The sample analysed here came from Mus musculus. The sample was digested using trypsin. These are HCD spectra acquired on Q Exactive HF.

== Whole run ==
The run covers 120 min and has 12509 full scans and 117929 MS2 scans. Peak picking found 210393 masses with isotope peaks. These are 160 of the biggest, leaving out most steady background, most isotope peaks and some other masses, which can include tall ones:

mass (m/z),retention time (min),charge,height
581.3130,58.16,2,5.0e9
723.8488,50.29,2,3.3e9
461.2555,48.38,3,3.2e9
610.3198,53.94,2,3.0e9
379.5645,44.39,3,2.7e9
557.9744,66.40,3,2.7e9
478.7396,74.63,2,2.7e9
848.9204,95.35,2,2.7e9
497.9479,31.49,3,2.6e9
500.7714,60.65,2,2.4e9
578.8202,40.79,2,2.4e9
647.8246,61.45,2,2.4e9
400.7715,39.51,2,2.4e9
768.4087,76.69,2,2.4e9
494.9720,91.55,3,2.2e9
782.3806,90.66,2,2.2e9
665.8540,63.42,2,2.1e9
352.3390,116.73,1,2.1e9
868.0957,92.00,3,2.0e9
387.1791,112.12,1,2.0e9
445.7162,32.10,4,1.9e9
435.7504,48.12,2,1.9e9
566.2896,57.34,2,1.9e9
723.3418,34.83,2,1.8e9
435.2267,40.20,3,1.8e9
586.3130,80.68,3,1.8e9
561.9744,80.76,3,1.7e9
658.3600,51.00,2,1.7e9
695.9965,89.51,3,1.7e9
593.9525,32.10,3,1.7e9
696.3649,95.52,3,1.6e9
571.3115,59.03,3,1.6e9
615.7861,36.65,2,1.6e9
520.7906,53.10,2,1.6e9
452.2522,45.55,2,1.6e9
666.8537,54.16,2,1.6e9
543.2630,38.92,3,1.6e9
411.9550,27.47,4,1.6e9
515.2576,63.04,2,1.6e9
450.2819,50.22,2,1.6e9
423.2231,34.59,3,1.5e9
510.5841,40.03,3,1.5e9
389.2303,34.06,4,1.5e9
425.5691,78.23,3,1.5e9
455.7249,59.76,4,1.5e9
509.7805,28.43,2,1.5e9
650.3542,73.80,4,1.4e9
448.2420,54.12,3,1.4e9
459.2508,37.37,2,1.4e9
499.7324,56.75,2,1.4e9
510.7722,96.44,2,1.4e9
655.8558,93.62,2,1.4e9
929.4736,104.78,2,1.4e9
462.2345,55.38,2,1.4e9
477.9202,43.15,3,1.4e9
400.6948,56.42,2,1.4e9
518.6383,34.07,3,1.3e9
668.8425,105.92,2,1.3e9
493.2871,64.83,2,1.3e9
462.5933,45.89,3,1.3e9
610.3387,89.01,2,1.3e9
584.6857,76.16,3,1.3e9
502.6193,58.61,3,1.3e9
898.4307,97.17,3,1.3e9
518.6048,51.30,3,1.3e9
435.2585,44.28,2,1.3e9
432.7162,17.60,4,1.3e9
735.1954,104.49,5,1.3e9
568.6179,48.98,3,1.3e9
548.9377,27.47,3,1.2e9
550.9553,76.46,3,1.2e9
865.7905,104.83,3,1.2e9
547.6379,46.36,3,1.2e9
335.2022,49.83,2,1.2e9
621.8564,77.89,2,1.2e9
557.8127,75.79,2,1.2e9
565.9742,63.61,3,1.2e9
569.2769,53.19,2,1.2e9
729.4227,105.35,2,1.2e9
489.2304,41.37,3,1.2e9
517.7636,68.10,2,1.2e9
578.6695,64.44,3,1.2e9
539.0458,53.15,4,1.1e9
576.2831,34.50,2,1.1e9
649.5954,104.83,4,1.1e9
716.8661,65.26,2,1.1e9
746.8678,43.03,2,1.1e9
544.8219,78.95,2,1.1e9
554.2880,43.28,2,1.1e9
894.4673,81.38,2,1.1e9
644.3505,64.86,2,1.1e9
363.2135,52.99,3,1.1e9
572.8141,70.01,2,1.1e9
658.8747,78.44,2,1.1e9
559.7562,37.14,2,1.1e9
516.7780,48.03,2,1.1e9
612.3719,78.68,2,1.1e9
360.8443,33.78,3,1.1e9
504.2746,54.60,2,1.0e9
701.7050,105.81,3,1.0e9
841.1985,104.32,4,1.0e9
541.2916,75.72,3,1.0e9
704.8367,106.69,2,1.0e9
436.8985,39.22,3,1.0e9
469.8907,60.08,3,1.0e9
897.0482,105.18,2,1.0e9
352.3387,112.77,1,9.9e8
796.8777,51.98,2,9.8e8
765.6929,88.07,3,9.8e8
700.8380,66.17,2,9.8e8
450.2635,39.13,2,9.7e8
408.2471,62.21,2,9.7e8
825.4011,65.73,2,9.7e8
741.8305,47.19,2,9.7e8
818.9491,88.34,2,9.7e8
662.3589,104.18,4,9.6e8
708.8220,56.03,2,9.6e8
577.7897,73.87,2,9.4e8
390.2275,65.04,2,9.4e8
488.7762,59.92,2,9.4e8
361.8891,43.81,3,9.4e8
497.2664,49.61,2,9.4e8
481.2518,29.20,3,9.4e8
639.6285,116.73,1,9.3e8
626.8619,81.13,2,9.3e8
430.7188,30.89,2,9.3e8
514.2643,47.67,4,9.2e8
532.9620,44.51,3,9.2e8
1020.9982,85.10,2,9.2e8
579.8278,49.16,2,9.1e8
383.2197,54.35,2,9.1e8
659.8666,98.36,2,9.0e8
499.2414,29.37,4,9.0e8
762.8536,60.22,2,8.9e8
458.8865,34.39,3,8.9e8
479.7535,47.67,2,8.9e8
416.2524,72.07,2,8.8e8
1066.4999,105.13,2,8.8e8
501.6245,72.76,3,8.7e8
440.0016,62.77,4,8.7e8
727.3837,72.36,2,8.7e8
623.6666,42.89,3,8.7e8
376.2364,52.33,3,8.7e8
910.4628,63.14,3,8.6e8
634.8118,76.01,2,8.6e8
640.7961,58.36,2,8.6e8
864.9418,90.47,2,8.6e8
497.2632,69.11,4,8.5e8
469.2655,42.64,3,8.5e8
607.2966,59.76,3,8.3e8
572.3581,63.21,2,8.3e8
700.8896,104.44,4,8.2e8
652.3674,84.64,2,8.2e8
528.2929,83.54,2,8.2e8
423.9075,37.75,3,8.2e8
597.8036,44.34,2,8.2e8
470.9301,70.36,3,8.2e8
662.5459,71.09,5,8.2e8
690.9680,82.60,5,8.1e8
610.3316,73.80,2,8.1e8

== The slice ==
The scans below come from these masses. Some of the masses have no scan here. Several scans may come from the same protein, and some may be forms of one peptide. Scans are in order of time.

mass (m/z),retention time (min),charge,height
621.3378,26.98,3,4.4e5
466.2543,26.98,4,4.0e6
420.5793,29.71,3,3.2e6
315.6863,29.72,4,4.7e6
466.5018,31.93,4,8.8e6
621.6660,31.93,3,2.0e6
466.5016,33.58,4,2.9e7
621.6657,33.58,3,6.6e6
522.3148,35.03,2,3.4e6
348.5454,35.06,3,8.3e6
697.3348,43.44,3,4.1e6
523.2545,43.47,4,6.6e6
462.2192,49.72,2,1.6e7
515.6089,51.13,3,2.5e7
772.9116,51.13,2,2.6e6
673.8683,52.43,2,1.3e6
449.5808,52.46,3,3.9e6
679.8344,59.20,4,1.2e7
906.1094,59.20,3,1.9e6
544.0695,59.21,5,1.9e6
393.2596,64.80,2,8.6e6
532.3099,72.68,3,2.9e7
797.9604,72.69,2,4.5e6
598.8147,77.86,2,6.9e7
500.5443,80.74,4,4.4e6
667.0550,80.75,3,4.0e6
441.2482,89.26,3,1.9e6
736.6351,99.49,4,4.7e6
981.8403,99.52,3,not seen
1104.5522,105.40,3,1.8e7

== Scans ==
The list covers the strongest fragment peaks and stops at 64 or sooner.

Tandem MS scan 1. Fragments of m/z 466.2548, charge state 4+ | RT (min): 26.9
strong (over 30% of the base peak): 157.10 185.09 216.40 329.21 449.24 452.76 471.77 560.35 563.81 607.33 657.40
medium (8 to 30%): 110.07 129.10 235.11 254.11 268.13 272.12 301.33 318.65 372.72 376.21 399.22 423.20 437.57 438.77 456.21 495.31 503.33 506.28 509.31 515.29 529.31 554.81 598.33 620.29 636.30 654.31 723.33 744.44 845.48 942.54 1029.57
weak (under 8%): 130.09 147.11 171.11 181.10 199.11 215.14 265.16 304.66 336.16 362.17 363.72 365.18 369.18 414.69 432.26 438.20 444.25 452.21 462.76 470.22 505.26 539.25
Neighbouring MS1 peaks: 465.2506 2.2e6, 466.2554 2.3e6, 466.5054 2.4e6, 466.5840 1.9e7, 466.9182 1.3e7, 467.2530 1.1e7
Fragment annotation: 110.07 [immonium H], 129.10 [y1-H2O], 130.09 [y1-NH3], 147.11 [y1], 171.11 [b2], 414.69 [y7-NH3²⁺], 423.20 [y7²⁺], 444.25 [b8-NH3²⁺], 452.76 [b8²⁺], 505.26 [y4], 509.31 [b9²⁺], 620.29 [y5]
Hits:
- LGRRNGLHLPQDTQEK, probability 0.90
Apparently also in the isolation window: SPSPSPTSPGSLRK/3 at m/z 466.58, with 185.09 [b2], 272.12 [b3], 369.18 [b4], 456.21 [b5], 503.33 [y4], 560.35 [y5], 654.31 [b7], 657.40 [y6], 744.44 [y7], 942.54 [y9], 1029.57 [y10]

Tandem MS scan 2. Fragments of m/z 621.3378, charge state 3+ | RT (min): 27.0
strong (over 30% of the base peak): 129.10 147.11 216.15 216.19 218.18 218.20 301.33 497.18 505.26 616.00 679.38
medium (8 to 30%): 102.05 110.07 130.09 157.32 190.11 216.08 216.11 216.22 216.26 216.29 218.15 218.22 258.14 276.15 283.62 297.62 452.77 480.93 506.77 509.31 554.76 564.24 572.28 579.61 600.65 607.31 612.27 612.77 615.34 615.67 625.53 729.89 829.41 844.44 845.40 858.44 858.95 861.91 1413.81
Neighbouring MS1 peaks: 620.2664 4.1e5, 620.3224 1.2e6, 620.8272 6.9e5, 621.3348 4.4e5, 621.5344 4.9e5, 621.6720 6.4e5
The same neutral mass as scan 1, at another charge and at about the same time. The peaks in common include scan 1's b8²⁺, b9²⁺, y1 and y4.
Fragment annotation: 102.05 [immonium E], 110.07 [immonium H], 129.10 [y1-H2O], 130.09 [y1-NH3], 147.11 [y1], 258.14 [y2-H2O], 276.15 [y2], 452.77 [b8²⁺], 505.26 [y4], 509.31 [b9²⁺], 615.34 [precursor-H2O³⁺], 615.67 [precursor-NH3³⁺], 616.00 [precursor-NH3³⁺ 13C], 679.38 [b12²⁺], 729.89 [b13²⁺], 845.40 [y7], 858.44 [b15²⁺], 858.95 [b15²⁺ 13C]
Hits:
- LGRRNGLHLPQDTQEK, probability 0.90

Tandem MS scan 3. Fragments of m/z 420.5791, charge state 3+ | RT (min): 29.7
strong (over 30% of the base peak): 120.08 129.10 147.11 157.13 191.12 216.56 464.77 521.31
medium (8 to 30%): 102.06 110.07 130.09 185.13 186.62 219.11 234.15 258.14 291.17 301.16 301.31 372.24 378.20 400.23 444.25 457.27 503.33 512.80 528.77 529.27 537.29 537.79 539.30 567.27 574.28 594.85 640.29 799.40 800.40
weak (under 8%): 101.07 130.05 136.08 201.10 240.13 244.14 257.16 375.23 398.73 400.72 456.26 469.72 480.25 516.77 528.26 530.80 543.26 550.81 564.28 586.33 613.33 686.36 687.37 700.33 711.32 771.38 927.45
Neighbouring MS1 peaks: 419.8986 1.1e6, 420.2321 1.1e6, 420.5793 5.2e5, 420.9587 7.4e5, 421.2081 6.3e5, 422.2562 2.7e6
Fragment annotation: 120.08 [immonium F], 129.10 [y1-H2O], 130.09 [y1-NH3], 147.11 [y1], 191.12 [a2], 201.10 [b2-H2O], 219.11 [b2], 456.26 [y8-NH3²⁺], 464.77 [y8²⁺], 503.33 [y4], 512.80 [y9-NH3²⁺], 521.31 [y9²⁺], 586.33 [y10-NH3²⁺], 594.85 [y10²⁺]
Hits:
- AFLGPRDTRVK, probability 0.90

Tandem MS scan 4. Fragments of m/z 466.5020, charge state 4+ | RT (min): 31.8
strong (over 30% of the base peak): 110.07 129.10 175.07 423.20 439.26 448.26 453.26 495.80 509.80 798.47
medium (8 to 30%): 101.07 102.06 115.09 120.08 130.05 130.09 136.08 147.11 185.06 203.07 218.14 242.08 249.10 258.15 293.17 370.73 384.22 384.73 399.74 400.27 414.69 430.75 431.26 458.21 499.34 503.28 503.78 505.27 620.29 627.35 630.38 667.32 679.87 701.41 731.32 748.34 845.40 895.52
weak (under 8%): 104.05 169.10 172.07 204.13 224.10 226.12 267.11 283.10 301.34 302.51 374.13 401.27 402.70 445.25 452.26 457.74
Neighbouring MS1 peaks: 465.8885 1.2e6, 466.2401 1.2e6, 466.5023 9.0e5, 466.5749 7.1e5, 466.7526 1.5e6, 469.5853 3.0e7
Compared with scan 2, the neutral mass is about 0.99 Da heavier. The peaks in common include scan 2's y1, y4 and y7. Shifted by that mass, divided by the ion's charge: that scan's b8²⁺ to 453.26, b9²⁺ to 509.80, b12²⁺ to 679.87.
Fragment annotation: 101.07 [immonium Q], 102.06 [immonium E], 110.07 [immonium H], 129.10 [y1-H2O], 130.09 [y1-NH3], 147.11 [y1], 258.15 [y2-H2O], 302.51 [b8³⁺], 384.73 [b7²⁺], 414.69 [y7-NH3²⁺], 423.20 [y7²⁺], 453.26 [b8²⁺], 505.27 [y4], 509.80 [b9²⁺], 620.29 [y5], 679.87 [b12²⁺], 731.32 [y6-NH3], 748.34 [y6], 845.40 [y7]
Hits:
- LGRRN(deam)GLHLPQDTQEK, probability 0.85

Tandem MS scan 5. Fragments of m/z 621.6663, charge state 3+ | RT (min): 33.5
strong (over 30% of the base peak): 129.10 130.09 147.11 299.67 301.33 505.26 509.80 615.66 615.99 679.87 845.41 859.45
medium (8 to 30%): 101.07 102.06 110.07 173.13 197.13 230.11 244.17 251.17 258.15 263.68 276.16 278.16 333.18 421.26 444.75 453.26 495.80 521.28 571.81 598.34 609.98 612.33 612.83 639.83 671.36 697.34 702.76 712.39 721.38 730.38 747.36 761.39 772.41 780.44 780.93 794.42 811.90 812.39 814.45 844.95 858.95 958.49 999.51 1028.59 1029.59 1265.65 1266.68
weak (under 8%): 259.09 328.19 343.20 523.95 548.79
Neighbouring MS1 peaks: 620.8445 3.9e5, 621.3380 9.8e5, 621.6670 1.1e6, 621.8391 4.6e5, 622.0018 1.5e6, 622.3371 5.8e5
The same neutral mass as scan 4, in a different charge state, but 2 min later. Shared peaks include that scan's b8²⁺, b9²⁺, b12²⁺, y1, y4 and y7.
Fragment annotation: 101.07 [immonium Q], 102.06 [immonium E], 110.07 [immonium H], 129.10 [y1-H2O], 130.09 [y1-NH3], 147.11 [y1], 230.11 [int(TQ)], 258.15 [y2-H2O], 276.16 [y2], 299.67 [b5²⁺], 328.19 [b6²⁺], 421.26 [int(GLHL)], 444.75 [b8-NH3²⁺], 453.26 [b8²⁺], 505.26 [y4], 509.80 [b9²⁺], 598.34 [b5], 615.66 [precursor-H2O³⁺], 615.99 [precursor-NH3³⁺], 671.36 [b12-NH3²⁺], 679.87 [b12²⁺], 721.38 [b13-H2O²⁺], 794.42 [b14²⁺], 845.41 [y7], 858.95 [b15²⁺], 859.45 [b15²⁺ 13C], 958.49 [y8], 1265.65 [y11]
Hits:
- LGRRN(deam)GLHLPQDTQEK, probability 0.98

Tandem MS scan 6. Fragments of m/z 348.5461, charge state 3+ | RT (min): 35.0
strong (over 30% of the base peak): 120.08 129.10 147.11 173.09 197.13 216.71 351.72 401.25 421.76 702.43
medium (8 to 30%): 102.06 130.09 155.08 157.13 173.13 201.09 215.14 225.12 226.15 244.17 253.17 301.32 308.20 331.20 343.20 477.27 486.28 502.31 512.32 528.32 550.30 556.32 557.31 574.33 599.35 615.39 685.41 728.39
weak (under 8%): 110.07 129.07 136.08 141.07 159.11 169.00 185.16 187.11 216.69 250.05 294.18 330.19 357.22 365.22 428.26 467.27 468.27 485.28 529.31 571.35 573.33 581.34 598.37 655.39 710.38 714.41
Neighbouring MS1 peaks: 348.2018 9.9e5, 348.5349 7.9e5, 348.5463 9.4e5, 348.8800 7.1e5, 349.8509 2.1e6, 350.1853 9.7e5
Fragment annotation: 102.06 [a1], 129.10 [y1-H2O], 130.09 [y1-NH3], 147.11 [y1], 215.14 [a2], 225.12 [b2-H2O], 308.20 [y5²⁺], 343.20 [y6-NH3²⁺], 351.72 [y6²⁺], 357.22 [int(SLR)], 401.25 [y7²⁺], 428.26 [int(SLRA)], 485.28 [y4-NH3], 502.31 [y4], 598.37 [y5-NH3], 615.39 [y5], 685.41 [y6-NH3], 702.43 [y6]
Hits:
- ELVSLRAQK, probability 0.99

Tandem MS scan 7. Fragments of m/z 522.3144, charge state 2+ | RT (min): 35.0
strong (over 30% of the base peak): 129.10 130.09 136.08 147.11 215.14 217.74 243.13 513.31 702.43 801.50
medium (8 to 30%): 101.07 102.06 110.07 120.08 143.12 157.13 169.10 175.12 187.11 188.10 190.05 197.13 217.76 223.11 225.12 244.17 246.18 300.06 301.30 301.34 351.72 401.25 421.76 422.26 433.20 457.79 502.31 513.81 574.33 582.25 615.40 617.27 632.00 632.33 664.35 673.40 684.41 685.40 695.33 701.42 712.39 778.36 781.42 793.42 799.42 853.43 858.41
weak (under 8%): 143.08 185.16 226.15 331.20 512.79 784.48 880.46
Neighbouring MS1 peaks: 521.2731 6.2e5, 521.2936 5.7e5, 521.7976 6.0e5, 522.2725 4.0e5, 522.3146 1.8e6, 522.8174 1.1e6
Same neutral mass as scan 6, at another charge and at about the same time. The peaks in common include scan 6's y1, y4, y5, y6, y6²⁺ and y7²⁺.
Fragment annotation: 101.07 [immonium Q], 102.06 [a1], 129.10 [y1-H2O], 130.09 [y1-NH3], 147.11 [y1], 169.10 [int(VS-H2O)], 187.11 [int(VS)], 215.14 [a2], 225.12 [b2-H2O], 243.13 [b2], 351.72 [y6²⁺], 401.25 [y7²⁺], 457.79 [y8²⁺], 502.31 [y4], 513.31 [precursor-H2O²⁺], 513.81 [precursor-NH3²⁺], 615.40 [y5], 684.41 [y6-H2O], 685.40 [y6-NH3], 702.43 [y6], 784.48 [y7-NH3], 801.50 [y7]
Hits:
- ELVSLRAQK, probability 0.99

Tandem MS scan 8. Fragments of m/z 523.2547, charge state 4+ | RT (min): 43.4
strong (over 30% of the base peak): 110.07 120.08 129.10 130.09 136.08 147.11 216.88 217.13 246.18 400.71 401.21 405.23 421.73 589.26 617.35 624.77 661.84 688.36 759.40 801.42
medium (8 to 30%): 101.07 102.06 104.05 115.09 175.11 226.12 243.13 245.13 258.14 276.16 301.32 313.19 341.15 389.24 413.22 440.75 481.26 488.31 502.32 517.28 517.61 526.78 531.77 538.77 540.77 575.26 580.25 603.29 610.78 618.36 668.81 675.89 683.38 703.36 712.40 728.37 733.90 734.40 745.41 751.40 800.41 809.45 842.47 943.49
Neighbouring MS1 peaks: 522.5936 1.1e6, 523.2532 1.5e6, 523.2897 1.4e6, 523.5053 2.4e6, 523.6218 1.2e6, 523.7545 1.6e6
Fragment annotation: 101.07 [immonium Q], 102.06 [immonium E], 104.05 [immonium M], 110.07 [immonium H], 129.10 [y1-H2O], 130.09 [y1-NH3], 136.08 [immonium Y], 147.11 [y1], 258.14 [y2-H2O], 276.16 [y2], 341.15 [int(PQD)], 389.24 [y3], 413.22 [y7-NH3²⁺], 421.73 [y7²⁺], 502.32 [y4], 580.25 [b10-H2O²⁺], 589.26 [b10²⁺], 617.35 [y5], 624.77 [b11²⁺], 745.41 [y6], 842.47 [y7]
Hits:
- MSQHYRTGSEAPQDLLEK, probability 0.90

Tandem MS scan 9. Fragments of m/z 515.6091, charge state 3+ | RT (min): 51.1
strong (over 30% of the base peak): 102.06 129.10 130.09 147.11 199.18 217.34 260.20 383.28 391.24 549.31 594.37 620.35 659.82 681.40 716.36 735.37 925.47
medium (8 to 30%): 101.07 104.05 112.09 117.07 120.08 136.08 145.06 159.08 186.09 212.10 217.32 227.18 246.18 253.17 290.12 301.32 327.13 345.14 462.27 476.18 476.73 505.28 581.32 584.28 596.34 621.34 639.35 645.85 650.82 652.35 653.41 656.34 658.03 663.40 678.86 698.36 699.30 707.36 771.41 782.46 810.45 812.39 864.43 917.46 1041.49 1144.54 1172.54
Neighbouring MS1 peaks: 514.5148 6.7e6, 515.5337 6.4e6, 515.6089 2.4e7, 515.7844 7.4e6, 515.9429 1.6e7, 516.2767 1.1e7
Fragment annotation: 102.06 [immonium E], 104.05 [immonium M], 112.09 [immonium R-NH3], 117.07 [int(GS-CO)], 129.10 [y1-H2O], 130.09 [y1-NH3], 145.06 [int(GS)], 147.11 [y1], 159.08 [int(AS)], 199.18 [a2], 212.10 [int(PGG)], 227.18 [b2], 260.20 [y2], 290.12 [int(SAM)], 345.14 [int(DASA)], 383.28 [b3], 391.24 [y3], 462.27 [y4], 549.31 [y5], 594.37 [b6], 620.35 [y6], 650.82 [y13-H2O²⁺], 653.41 [a7], 659.82 [y13²⁺], 663.40 [b7-H2O], 681.40 [b7], 707.36 [y14-H2O²⁺], 716.36 [y14²⁺], 735.37 [y7], 782.46 [a8], 810.45 [b8], 925.47 [b9], 1144.54 [y12-H2O]
Hits:
- ILRPGGSEDASAMLK, probability 0.99

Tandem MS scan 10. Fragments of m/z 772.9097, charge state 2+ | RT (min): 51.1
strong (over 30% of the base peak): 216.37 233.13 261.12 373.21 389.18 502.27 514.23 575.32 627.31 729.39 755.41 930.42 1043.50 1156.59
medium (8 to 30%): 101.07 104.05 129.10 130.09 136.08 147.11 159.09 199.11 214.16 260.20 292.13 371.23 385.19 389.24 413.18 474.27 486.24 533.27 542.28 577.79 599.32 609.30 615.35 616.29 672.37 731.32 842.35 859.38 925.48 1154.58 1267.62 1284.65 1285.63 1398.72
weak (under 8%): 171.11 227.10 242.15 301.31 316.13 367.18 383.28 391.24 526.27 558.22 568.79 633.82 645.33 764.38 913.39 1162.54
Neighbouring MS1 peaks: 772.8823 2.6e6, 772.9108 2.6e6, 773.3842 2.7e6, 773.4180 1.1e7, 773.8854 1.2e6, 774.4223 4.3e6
Same neutral mass as scan 9, at another charge and at about the same time. Shared peaks include that scan's b3, b9, y1, y2 and y3.
Fragment annotation: 104.05 [immonium M], 129.10 [y1-H2O], 130.09 [y1-NH3], 147.11 [y1], 260.20 [y2], 383.28 [b3], 391.24 [y3], 533.27 [b11-H2O²⁺], 542.28 [b11²⁺], 568.79 [b12-H2O²⁺], 577.79 [b12²⁺], 925.48 [b9], 1154.58 [b12], 1162.54 [y12], 1267.62 [b13-H2O], 1285.63 [b13], 1398.72 [b14]
Hits:
- ILRPGGSEDASAMLK, probability 0.85

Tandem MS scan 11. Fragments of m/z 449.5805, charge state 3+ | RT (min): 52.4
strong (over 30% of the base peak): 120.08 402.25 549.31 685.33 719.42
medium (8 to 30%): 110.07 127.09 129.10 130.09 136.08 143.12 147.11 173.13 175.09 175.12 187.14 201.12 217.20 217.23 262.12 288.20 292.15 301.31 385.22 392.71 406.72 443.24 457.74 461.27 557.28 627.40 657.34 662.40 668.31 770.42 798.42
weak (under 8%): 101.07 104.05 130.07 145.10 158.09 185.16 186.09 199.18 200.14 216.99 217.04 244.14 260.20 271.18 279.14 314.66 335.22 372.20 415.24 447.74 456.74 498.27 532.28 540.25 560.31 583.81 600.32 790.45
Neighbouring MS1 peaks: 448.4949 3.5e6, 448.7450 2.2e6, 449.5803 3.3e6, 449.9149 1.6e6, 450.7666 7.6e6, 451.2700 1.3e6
Fragment annotation: 101.07 [immonium Q], 120.08 [immonium F], 158.09 [y1-NH3], 175.12 [y1], 186.09 [int(AN)], 244.14 [b2], 262.12 [int(FN)], 271.18 [y2-NH3], 279.14 [b5²⁺], 288.20 [y2], 314.66 [b6²⁺], 372.20 [b3], 385.22 [y3-NH3], 402.25 [y3], 415.24 [a4], 443.24 [b4], 532.28 [y4-NH3], 540.25 [b5-NH3], 549.31 [y4], 557.28 [b5], 657.34 [a7], 662.40 [y5], 668.31 [b7-NH3], 685.33 [b7], 719.42 [y6], 770.42 [a8], 790.45 [y7], 798.42 [b8]
Hits:
- SRQANAGLFNLR, probability 0.99

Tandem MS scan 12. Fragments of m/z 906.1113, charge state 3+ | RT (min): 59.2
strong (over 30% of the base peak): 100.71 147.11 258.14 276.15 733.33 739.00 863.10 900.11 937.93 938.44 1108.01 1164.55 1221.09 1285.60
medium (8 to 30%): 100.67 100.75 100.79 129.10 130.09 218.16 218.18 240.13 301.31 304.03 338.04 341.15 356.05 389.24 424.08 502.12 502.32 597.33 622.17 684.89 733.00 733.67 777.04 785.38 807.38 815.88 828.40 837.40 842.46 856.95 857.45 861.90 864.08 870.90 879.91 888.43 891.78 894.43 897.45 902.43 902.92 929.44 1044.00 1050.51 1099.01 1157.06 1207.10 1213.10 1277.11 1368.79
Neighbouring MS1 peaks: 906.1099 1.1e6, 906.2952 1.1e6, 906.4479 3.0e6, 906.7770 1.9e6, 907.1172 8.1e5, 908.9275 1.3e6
Against scan 8, the neutral mass is about 626.32 Da heavier. The peaks in common include that scan's y1, y2, y3, y4 and y7. Shifted by that mass, divided by the ion's charge: scan 8's b10²⁺ to 902.43 (b15²⁺ here), b11²⁺ to 937.93 (b16²⁺ here).
Fragment annotation: 129.10 [y1-H2O], 130.09 [y1-NH3], 147.11 [y1], 258.14 [y2-H2O], 276.15 [y2], 341.15 [int(PQD)], 389.24 [y3], 502.32 [y4], 785.38 [b13-H2O²⁺], 842.46 [y7], 863.10 [y22³⁺], 900.11 [precursor-H2O³⁺], 902.43 [b15²⁺], 937.93 [b16²⁺], 1050.51 [b18²⁺], 1099.01 [b19-H2O²⁺], 1108.01 [b19²⁺], 1164.55 [b20²⁺], 1221.09 [b21²⁺], 1277.11 [b22-NH3²⁺], 1285.60 [b22²⁺]
Hits:
- EPLMRMSQHYRTGSEAPQDLLEK, probability 0.90

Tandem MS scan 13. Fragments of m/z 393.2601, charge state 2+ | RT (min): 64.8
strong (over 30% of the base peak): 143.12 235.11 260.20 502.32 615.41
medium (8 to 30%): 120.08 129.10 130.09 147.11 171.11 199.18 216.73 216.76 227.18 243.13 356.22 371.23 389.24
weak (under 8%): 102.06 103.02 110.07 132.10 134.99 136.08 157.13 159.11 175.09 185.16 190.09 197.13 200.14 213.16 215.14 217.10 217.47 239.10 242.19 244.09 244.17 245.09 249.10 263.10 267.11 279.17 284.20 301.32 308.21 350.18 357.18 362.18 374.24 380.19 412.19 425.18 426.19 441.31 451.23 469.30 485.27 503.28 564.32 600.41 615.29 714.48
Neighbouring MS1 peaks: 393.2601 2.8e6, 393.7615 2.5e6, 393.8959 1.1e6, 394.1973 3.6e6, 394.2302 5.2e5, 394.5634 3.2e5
Fragment annotation: 102.06 [immonium E], 129.10 [y1-H2O], 130.09 [y1-NH3], 143.12 [a2], 147.11 [y1], 171.11 [b2], 185.16 [int(VI-CO)], 199.18 [int(IL-CO)], 213.16 [int(VI)], 215.14 [int(LE-CO)], 227.18 [int(IL)], 242.19 [y2-H2O], 243.13 [int(LE)], 260.20 [y2], 284.20 [b3], 308.21 [y5²⁺], 356.22 [int(ILE)], 371.23 [y3-H2O], 389.24 [y3], 469.30 [int(ILEL)], 502.32 [y4], 615.41 [y5], 714.48 [y6]
Hits:
- AVILELK, probability 0.90

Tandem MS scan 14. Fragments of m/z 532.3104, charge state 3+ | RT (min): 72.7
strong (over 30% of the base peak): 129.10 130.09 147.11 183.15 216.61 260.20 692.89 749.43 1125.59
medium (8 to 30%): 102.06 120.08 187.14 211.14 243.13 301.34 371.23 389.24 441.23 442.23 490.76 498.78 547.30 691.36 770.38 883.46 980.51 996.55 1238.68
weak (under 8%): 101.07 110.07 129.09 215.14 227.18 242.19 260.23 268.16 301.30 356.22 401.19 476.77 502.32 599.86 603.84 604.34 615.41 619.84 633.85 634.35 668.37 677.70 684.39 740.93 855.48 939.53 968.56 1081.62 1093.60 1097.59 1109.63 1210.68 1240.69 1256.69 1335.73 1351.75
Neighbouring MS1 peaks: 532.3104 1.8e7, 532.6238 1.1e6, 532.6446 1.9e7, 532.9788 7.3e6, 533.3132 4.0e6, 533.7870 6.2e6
Relative to scan 13, this peptide measures about 809.40 Da heavier. Shared peaks include scan 13's y1, y2, y3, y4 and y5. Moved by the same mass: that scan's b2 to 980.51 (b9 here), b3 to 1093.60 (b10 here).
Fragment annotation: 101.07 [immonium Q], 102.06 [immonium E], 129.10 [y1-H2O], 130.09 [y1-NH3], 147.11 [y1], 183.15 [a2], 211.14 [b2], 215.14 [int(LE-CO)], 227.18 [int(IL)], 242.19 [y2-H2O], 243.13 [int(LE)], 260.20 [y2], 268.16 [b3], 356.22 [int(ILE)], 371.23 [y3-H2O], 389.24 [y3], 441.23 [b8²⁺], 490.76 [b9²⁺], 502.32 [y4], 547.30 [b10²⁺], 599.86 [y10²⁺], 603.84 [b11²⁺], 615.41 [y5], 668.37 [b12²⁺], 692.89 [y12²⁺], 749.43 [y13²⁺], 980.51 [b9], 1093.60 [b10], 1335.73 [b12]
Hits:
- PLGEQERAVILELK, probability 0.99

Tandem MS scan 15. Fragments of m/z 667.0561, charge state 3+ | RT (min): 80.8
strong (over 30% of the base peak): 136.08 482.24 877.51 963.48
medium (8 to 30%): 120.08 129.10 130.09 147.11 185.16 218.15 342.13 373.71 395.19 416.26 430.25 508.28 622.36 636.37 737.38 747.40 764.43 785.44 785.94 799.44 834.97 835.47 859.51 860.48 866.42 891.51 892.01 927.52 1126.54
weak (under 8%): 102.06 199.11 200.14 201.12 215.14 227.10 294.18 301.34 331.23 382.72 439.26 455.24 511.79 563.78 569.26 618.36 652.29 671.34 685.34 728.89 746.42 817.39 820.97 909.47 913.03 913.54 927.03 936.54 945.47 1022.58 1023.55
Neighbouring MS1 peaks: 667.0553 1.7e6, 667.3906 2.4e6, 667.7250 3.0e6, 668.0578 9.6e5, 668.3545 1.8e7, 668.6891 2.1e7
Fragment annotation: 120.08 [immonium F], 129.10 [y1-H2O], 130.09 [y1-NH3], 147.11 [y1], 200.14 [y2-H2O], 201.12 [y2-NH3], 218.15 [y2], 331.23 [y3], 685.34 [b7], 728.89 [b13²⁺], 785.44 [b14²⁺], 785.94 [b14²⁺ 13C], 834.97 [b15²⁺], 835.47 [b15²⁺ 13C], 891.51 [b16²⁺], 892.01 [b16²⁺ 13C], 927.03 [b17²⁺]
Hits:
- SRQANAGLFNLRQIVLAK, probability 0.90

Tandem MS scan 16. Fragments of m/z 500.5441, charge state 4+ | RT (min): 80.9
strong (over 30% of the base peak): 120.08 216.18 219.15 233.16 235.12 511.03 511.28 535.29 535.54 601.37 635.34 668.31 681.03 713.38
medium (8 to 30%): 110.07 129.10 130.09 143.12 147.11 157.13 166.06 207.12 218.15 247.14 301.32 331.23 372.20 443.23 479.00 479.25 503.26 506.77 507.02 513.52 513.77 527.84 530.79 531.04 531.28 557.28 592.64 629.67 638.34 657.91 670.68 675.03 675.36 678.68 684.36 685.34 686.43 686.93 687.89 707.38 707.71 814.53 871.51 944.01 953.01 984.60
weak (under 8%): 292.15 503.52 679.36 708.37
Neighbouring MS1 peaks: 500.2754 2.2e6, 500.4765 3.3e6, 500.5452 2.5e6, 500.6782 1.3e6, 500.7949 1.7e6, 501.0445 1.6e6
The same neutral mass as scan 15, at another charge and at about the same time. Shared peaks include that scan's b7, y1, y2 and y3.
Fragment annotation: 120.08 [immonium F], 129.10 [y1-H2O], 130.09 [y1-NH3], 147.11 [y1], 218.15 [y2], 331.23 [y3], 372.20 [b3], 443.23 [b4], 527.84 [y9²⁺], 557.28 [b5], 601.37 [y10²⁺], 657.91 [y11²⁺], 668.31 [b7-NH3], 685.34 [b7], 686.43 [y12²⁺]
Hits:
- SRQANAGLFNLRQIVLAK, probability 0.99

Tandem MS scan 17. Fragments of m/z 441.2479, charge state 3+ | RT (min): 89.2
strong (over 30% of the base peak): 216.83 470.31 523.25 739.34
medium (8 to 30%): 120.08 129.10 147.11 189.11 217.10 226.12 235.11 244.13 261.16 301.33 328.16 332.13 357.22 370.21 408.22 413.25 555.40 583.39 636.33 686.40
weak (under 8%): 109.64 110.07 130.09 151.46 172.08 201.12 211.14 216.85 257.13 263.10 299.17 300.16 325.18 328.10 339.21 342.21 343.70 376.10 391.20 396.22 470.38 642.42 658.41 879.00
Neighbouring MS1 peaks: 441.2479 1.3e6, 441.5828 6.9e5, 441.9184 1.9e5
Fragment annotation: 120.08 [immonium F], 129.10 [y1-H2O], 130.09 [y1-NH3], 147.11 [y1], 189.11 [int(LC-CO)], 201.12 [int(LS)], 217.10 [int(LC)], 235.11 [int(DF-CO)], 244.13 [y2-NH3], 261.16 [y2], 263.10 [int(DF)], 332.13 [int(CID)], 339.21 [b3-H2O], 343.70 [b6²⁺], 357.22 [b3], 391.20 [y3-NH3], 408.22 [y3], 470.31 [b4], 523.25 [y4], 555.40 [a5], 583.39 [b5], 636.33 [y5], 658.41 [a6], 686.40 [b6], 739.34 [y6]
Hits:
- RLSLLCIDFNK, probability 0.99

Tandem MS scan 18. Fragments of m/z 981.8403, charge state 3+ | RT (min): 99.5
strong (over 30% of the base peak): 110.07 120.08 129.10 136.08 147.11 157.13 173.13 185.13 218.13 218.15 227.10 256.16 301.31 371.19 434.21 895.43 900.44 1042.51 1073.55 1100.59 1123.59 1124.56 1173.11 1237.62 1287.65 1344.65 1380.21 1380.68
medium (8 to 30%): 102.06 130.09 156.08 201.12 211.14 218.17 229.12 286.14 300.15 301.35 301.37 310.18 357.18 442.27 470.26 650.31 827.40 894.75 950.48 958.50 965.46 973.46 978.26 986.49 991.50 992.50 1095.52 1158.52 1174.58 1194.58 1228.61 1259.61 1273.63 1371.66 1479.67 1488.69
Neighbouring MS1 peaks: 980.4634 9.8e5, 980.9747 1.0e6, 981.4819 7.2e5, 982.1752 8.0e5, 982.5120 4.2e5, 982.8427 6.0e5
Fragment annotation: 102.06 [immonium E], 110.07 [immonium H], 120.08 [immonium F], 129.10 [y1-H2O], 130.09 [y1-NH3], 136.08 [immonium Y], 147.11 [y1], 157.13 [a2], 173.13 [int(VT-CO)], 185.13 [b2], 201.12 [int(VT)], 229.12 [int(VE)], 256.16 [b3], 286.14 [int(ADV)], 300.15 [int(LAD)], 371.19 [b4], 434.21 [y4], 442.27 [a5], 470.26 [b5], 895.43 [y8], 991.50 [y17²⁺], 1042.51 [y9], 1073.55 [b19²⁺], 1123.59 [y19²⁺], 1173.11 [y20²⁺], 1228.61 [y21-H2O²⁺], 1237.62 [y21²⁺], 1273.63 [b12-NH3], 1344.65 [y23²⁺], 1371.66 [y24-NH3²⁺], 1380.21 [y24²⁺]
Hits:
- ALADVEVTYTVQRNILDFPQHVSPCK, probability 0.90

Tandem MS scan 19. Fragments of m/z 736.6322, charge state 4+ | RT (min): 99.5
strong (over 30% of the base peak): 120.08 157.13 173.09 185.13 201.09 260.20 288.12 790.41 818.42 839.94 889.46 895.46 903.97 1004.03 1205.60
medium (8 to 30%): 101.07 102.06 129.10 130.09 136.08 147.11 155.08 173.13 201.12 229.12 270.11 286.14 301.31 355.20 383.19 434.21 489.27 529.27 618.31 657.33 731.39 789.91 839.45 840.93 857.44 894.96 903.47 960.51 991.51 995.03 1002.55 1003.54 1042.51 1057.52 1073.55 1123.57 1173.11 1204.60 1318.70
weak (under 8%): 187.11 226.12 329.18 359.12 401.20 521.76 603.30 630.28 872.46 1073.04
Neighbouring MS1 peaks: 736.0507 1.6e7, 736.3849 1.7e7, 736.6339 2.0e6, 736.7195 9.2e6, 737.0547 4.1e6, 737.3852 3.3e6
Same neutral mass as scan 18, in a different charge state and at about the same time. Shared peaks include that scan's b2, b19²⁺, y1, y4, y9, y17²⁺, y19²⁺ and y20²⁺.
Fragment annotation: 101.07 [immonium Q], 102.06 [immonium E], 120.08 [immonium F], 129.10 [y1-H2O], 130.09 [y1-NH3], 136.08 [immonium Y], 147.11 [y1], 157.13 [a2], 185.13 [b2], 286.14 [int(ADV)], 329.18 [int(TVQ)], 434.21 [y4], 489.27 [int(ILDF)], 521.76 [y9²⁺], 818.42 [y14-H2O²⁺], 991.51 [y17²⁺], 1042.51 [y9], 1073.04 [y18²⁺], 1073.55 [b19²⁺], 1123.57 [y19²⁺], 1173.11 [y20²⁺]
Hits:
- ALADVEVTYTVQRNILDFPQHVSPCK, probability 0.90

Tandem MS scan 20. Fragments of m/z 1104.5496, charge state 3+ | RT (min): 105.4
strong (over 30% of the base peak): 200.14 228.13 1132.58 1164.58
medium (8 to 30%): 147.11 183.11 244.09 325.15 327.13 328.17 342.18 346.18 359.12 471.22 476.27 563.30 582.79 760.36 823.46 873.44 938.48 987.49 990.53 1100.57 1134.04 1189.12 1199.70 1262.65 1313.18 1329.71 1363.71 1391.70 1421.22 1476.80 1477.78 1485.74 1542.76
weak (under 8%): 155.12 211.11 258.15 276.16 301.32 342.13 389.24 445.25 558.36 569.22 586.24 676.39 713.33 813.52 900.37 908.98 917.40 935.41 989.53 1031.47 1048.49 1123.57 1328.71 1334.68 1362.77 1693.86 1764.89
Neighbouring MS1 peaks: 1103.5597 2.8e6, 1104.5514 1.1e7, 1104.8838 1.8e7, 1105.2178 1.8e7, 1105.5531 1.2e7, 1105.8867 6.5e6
Fragment annotation: 147.11 [y1], 200.14 [a2], 211.11 [b2-NH3], 228.13 [b2], 244.09 [int(NE)], 258.15 [y2-H2O], 276.16 [y2], 325.15 [b3-NH3], 342.13 [int(PED)], 342.18 [b3], 359.12 [int(NED)], 389.24 [y3], 471.22 [b4], 476.27 [y4], 563.30 [y5], 569.22 [b5-NH3], 582.79 [y10²⁺], 586.24 [b5], 676.39 [y6], 760.36 [int(PFTREE)], 823.46 [y7], 917.40 [b8-H2O], 935.41 [b8], 938.48 [y8], 1031.47 [b9-NH3], 1048.49 [b9], 1123.57 [y20-H2O²⁺], 1132.58 [y20²⁺], 1164.58 [y10], 1189.12 [y21²⁺], 1262.65 [y22²⁺], 1313.18 [y23²⁺], 1334.68 [y12], 1363.71 [y24²⁺], 1391.70 [y13], 1421.22 [y25²⁺], 1485.74 [y26²⁺], 1542.76 [y27²⁺]
Hits:
- NLNEDTTFLPFTREELGGLPEDFLSSLEK, probability 0.99
Apparently also in the isolation window: MTLVASEDYGDTLAAIQGLLK/2 at m/z 1105.07, with 346.18 [b3], 445.25 [b4], 558.36 [y5], 813.52 [y8], 1199.70 [y12], 1362.77 [y13], 1693.86 [y16], 1764.89 [y17]

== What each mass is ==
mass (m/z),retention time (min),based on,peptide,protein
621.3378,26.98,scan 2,LGRRNGLHLPQDTQEK,Thop1
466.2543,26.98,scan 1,LGRRNGLHLPQDTQEK,Thop1
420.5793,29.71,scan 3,AFLGPRDTRVK,Elovl5
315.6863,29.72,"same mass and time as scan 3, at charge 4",AFLGPRDTRVK,Elovl5
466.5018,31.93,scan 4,LGRRN(deam)GLHLPQDTQEK,Thop1
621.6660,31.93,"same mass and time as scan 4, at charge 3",LGRRN(deam)GLHLPQDTQEK,Thop1
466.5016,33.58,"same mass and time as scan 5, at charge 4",LGRRN(deam)GLHLPQDTQEK,Thop1
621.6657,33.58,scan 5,LGRRN(deam)GLHLPQDTQEK,Thop1
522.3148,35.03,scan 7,ELVSLRAQK,Thop1
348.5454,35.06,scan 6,ELVSLRAQK,Thop1
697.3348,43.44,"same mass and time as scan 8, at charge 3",MSQHYRTGSEAPQDLLEK,Thop1
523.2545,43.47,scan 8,MSQHYRTGSEAPQDLLEK,Thop1
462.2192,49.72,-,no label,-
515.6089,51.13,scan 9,ILRPGGSEDASAMLK,Thop1
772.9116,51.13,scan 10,ILRPGGSEDASAMLK,Thop1
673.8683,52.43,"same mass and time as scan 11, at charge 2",SRQANAGLFNLR,Thop1
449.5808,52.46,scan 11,SRQANAGLFNLR,Thop1
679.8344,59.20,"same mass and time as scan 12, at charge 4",EPLMRMSQHYRTGSEAPQDLLEK,Thop1
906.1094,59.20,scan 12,EPLMRMSQHYRTGSEAPQDLLEK,Thop1
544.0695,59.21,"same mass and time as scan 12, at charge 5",EPLMRMSQHYRTGSEAPQDLLEK,Thop1
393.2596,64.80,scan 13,AVILELK,Thop1
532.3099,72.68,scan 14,PLGEQERAVILELK,Thop1
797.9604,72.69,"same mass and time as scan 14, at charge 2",PLGEQERAVILELK,Thop1
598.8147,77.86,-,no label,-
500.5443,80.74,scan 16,SRQANAGLFNLRQIVLAK,Thop1
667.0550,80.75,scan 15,SRQANAGLFNLRQIVLAK,Thop1
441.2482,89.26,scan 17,RLSLLCIDFNK,Thop1
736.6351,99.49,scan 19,ALADVEVTYTVQRNILDFPQHVSPCK,Thop1
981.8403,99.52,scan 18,ALADVEVTYTVQRNILDFPQHVSPCK,Thop1
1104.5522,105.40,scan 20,NLNEDTTFLPFTREELGGLPEDFLSSLEK,Thop1

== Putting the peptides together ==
- Scans 1, 2, 4, 5, 6, 7, 8, 9, 10, 11, 12, 13, 14, 15, 16, 17, 18, 19 and 20: 12 peptides of Thimet oligopeptidase (Thop1, Q8C1A5). These scans cover residues 67-92, 148-163, 170-209, 258-266, 304-317, 516-538, 542-559 and 645-659 of its 687 residues.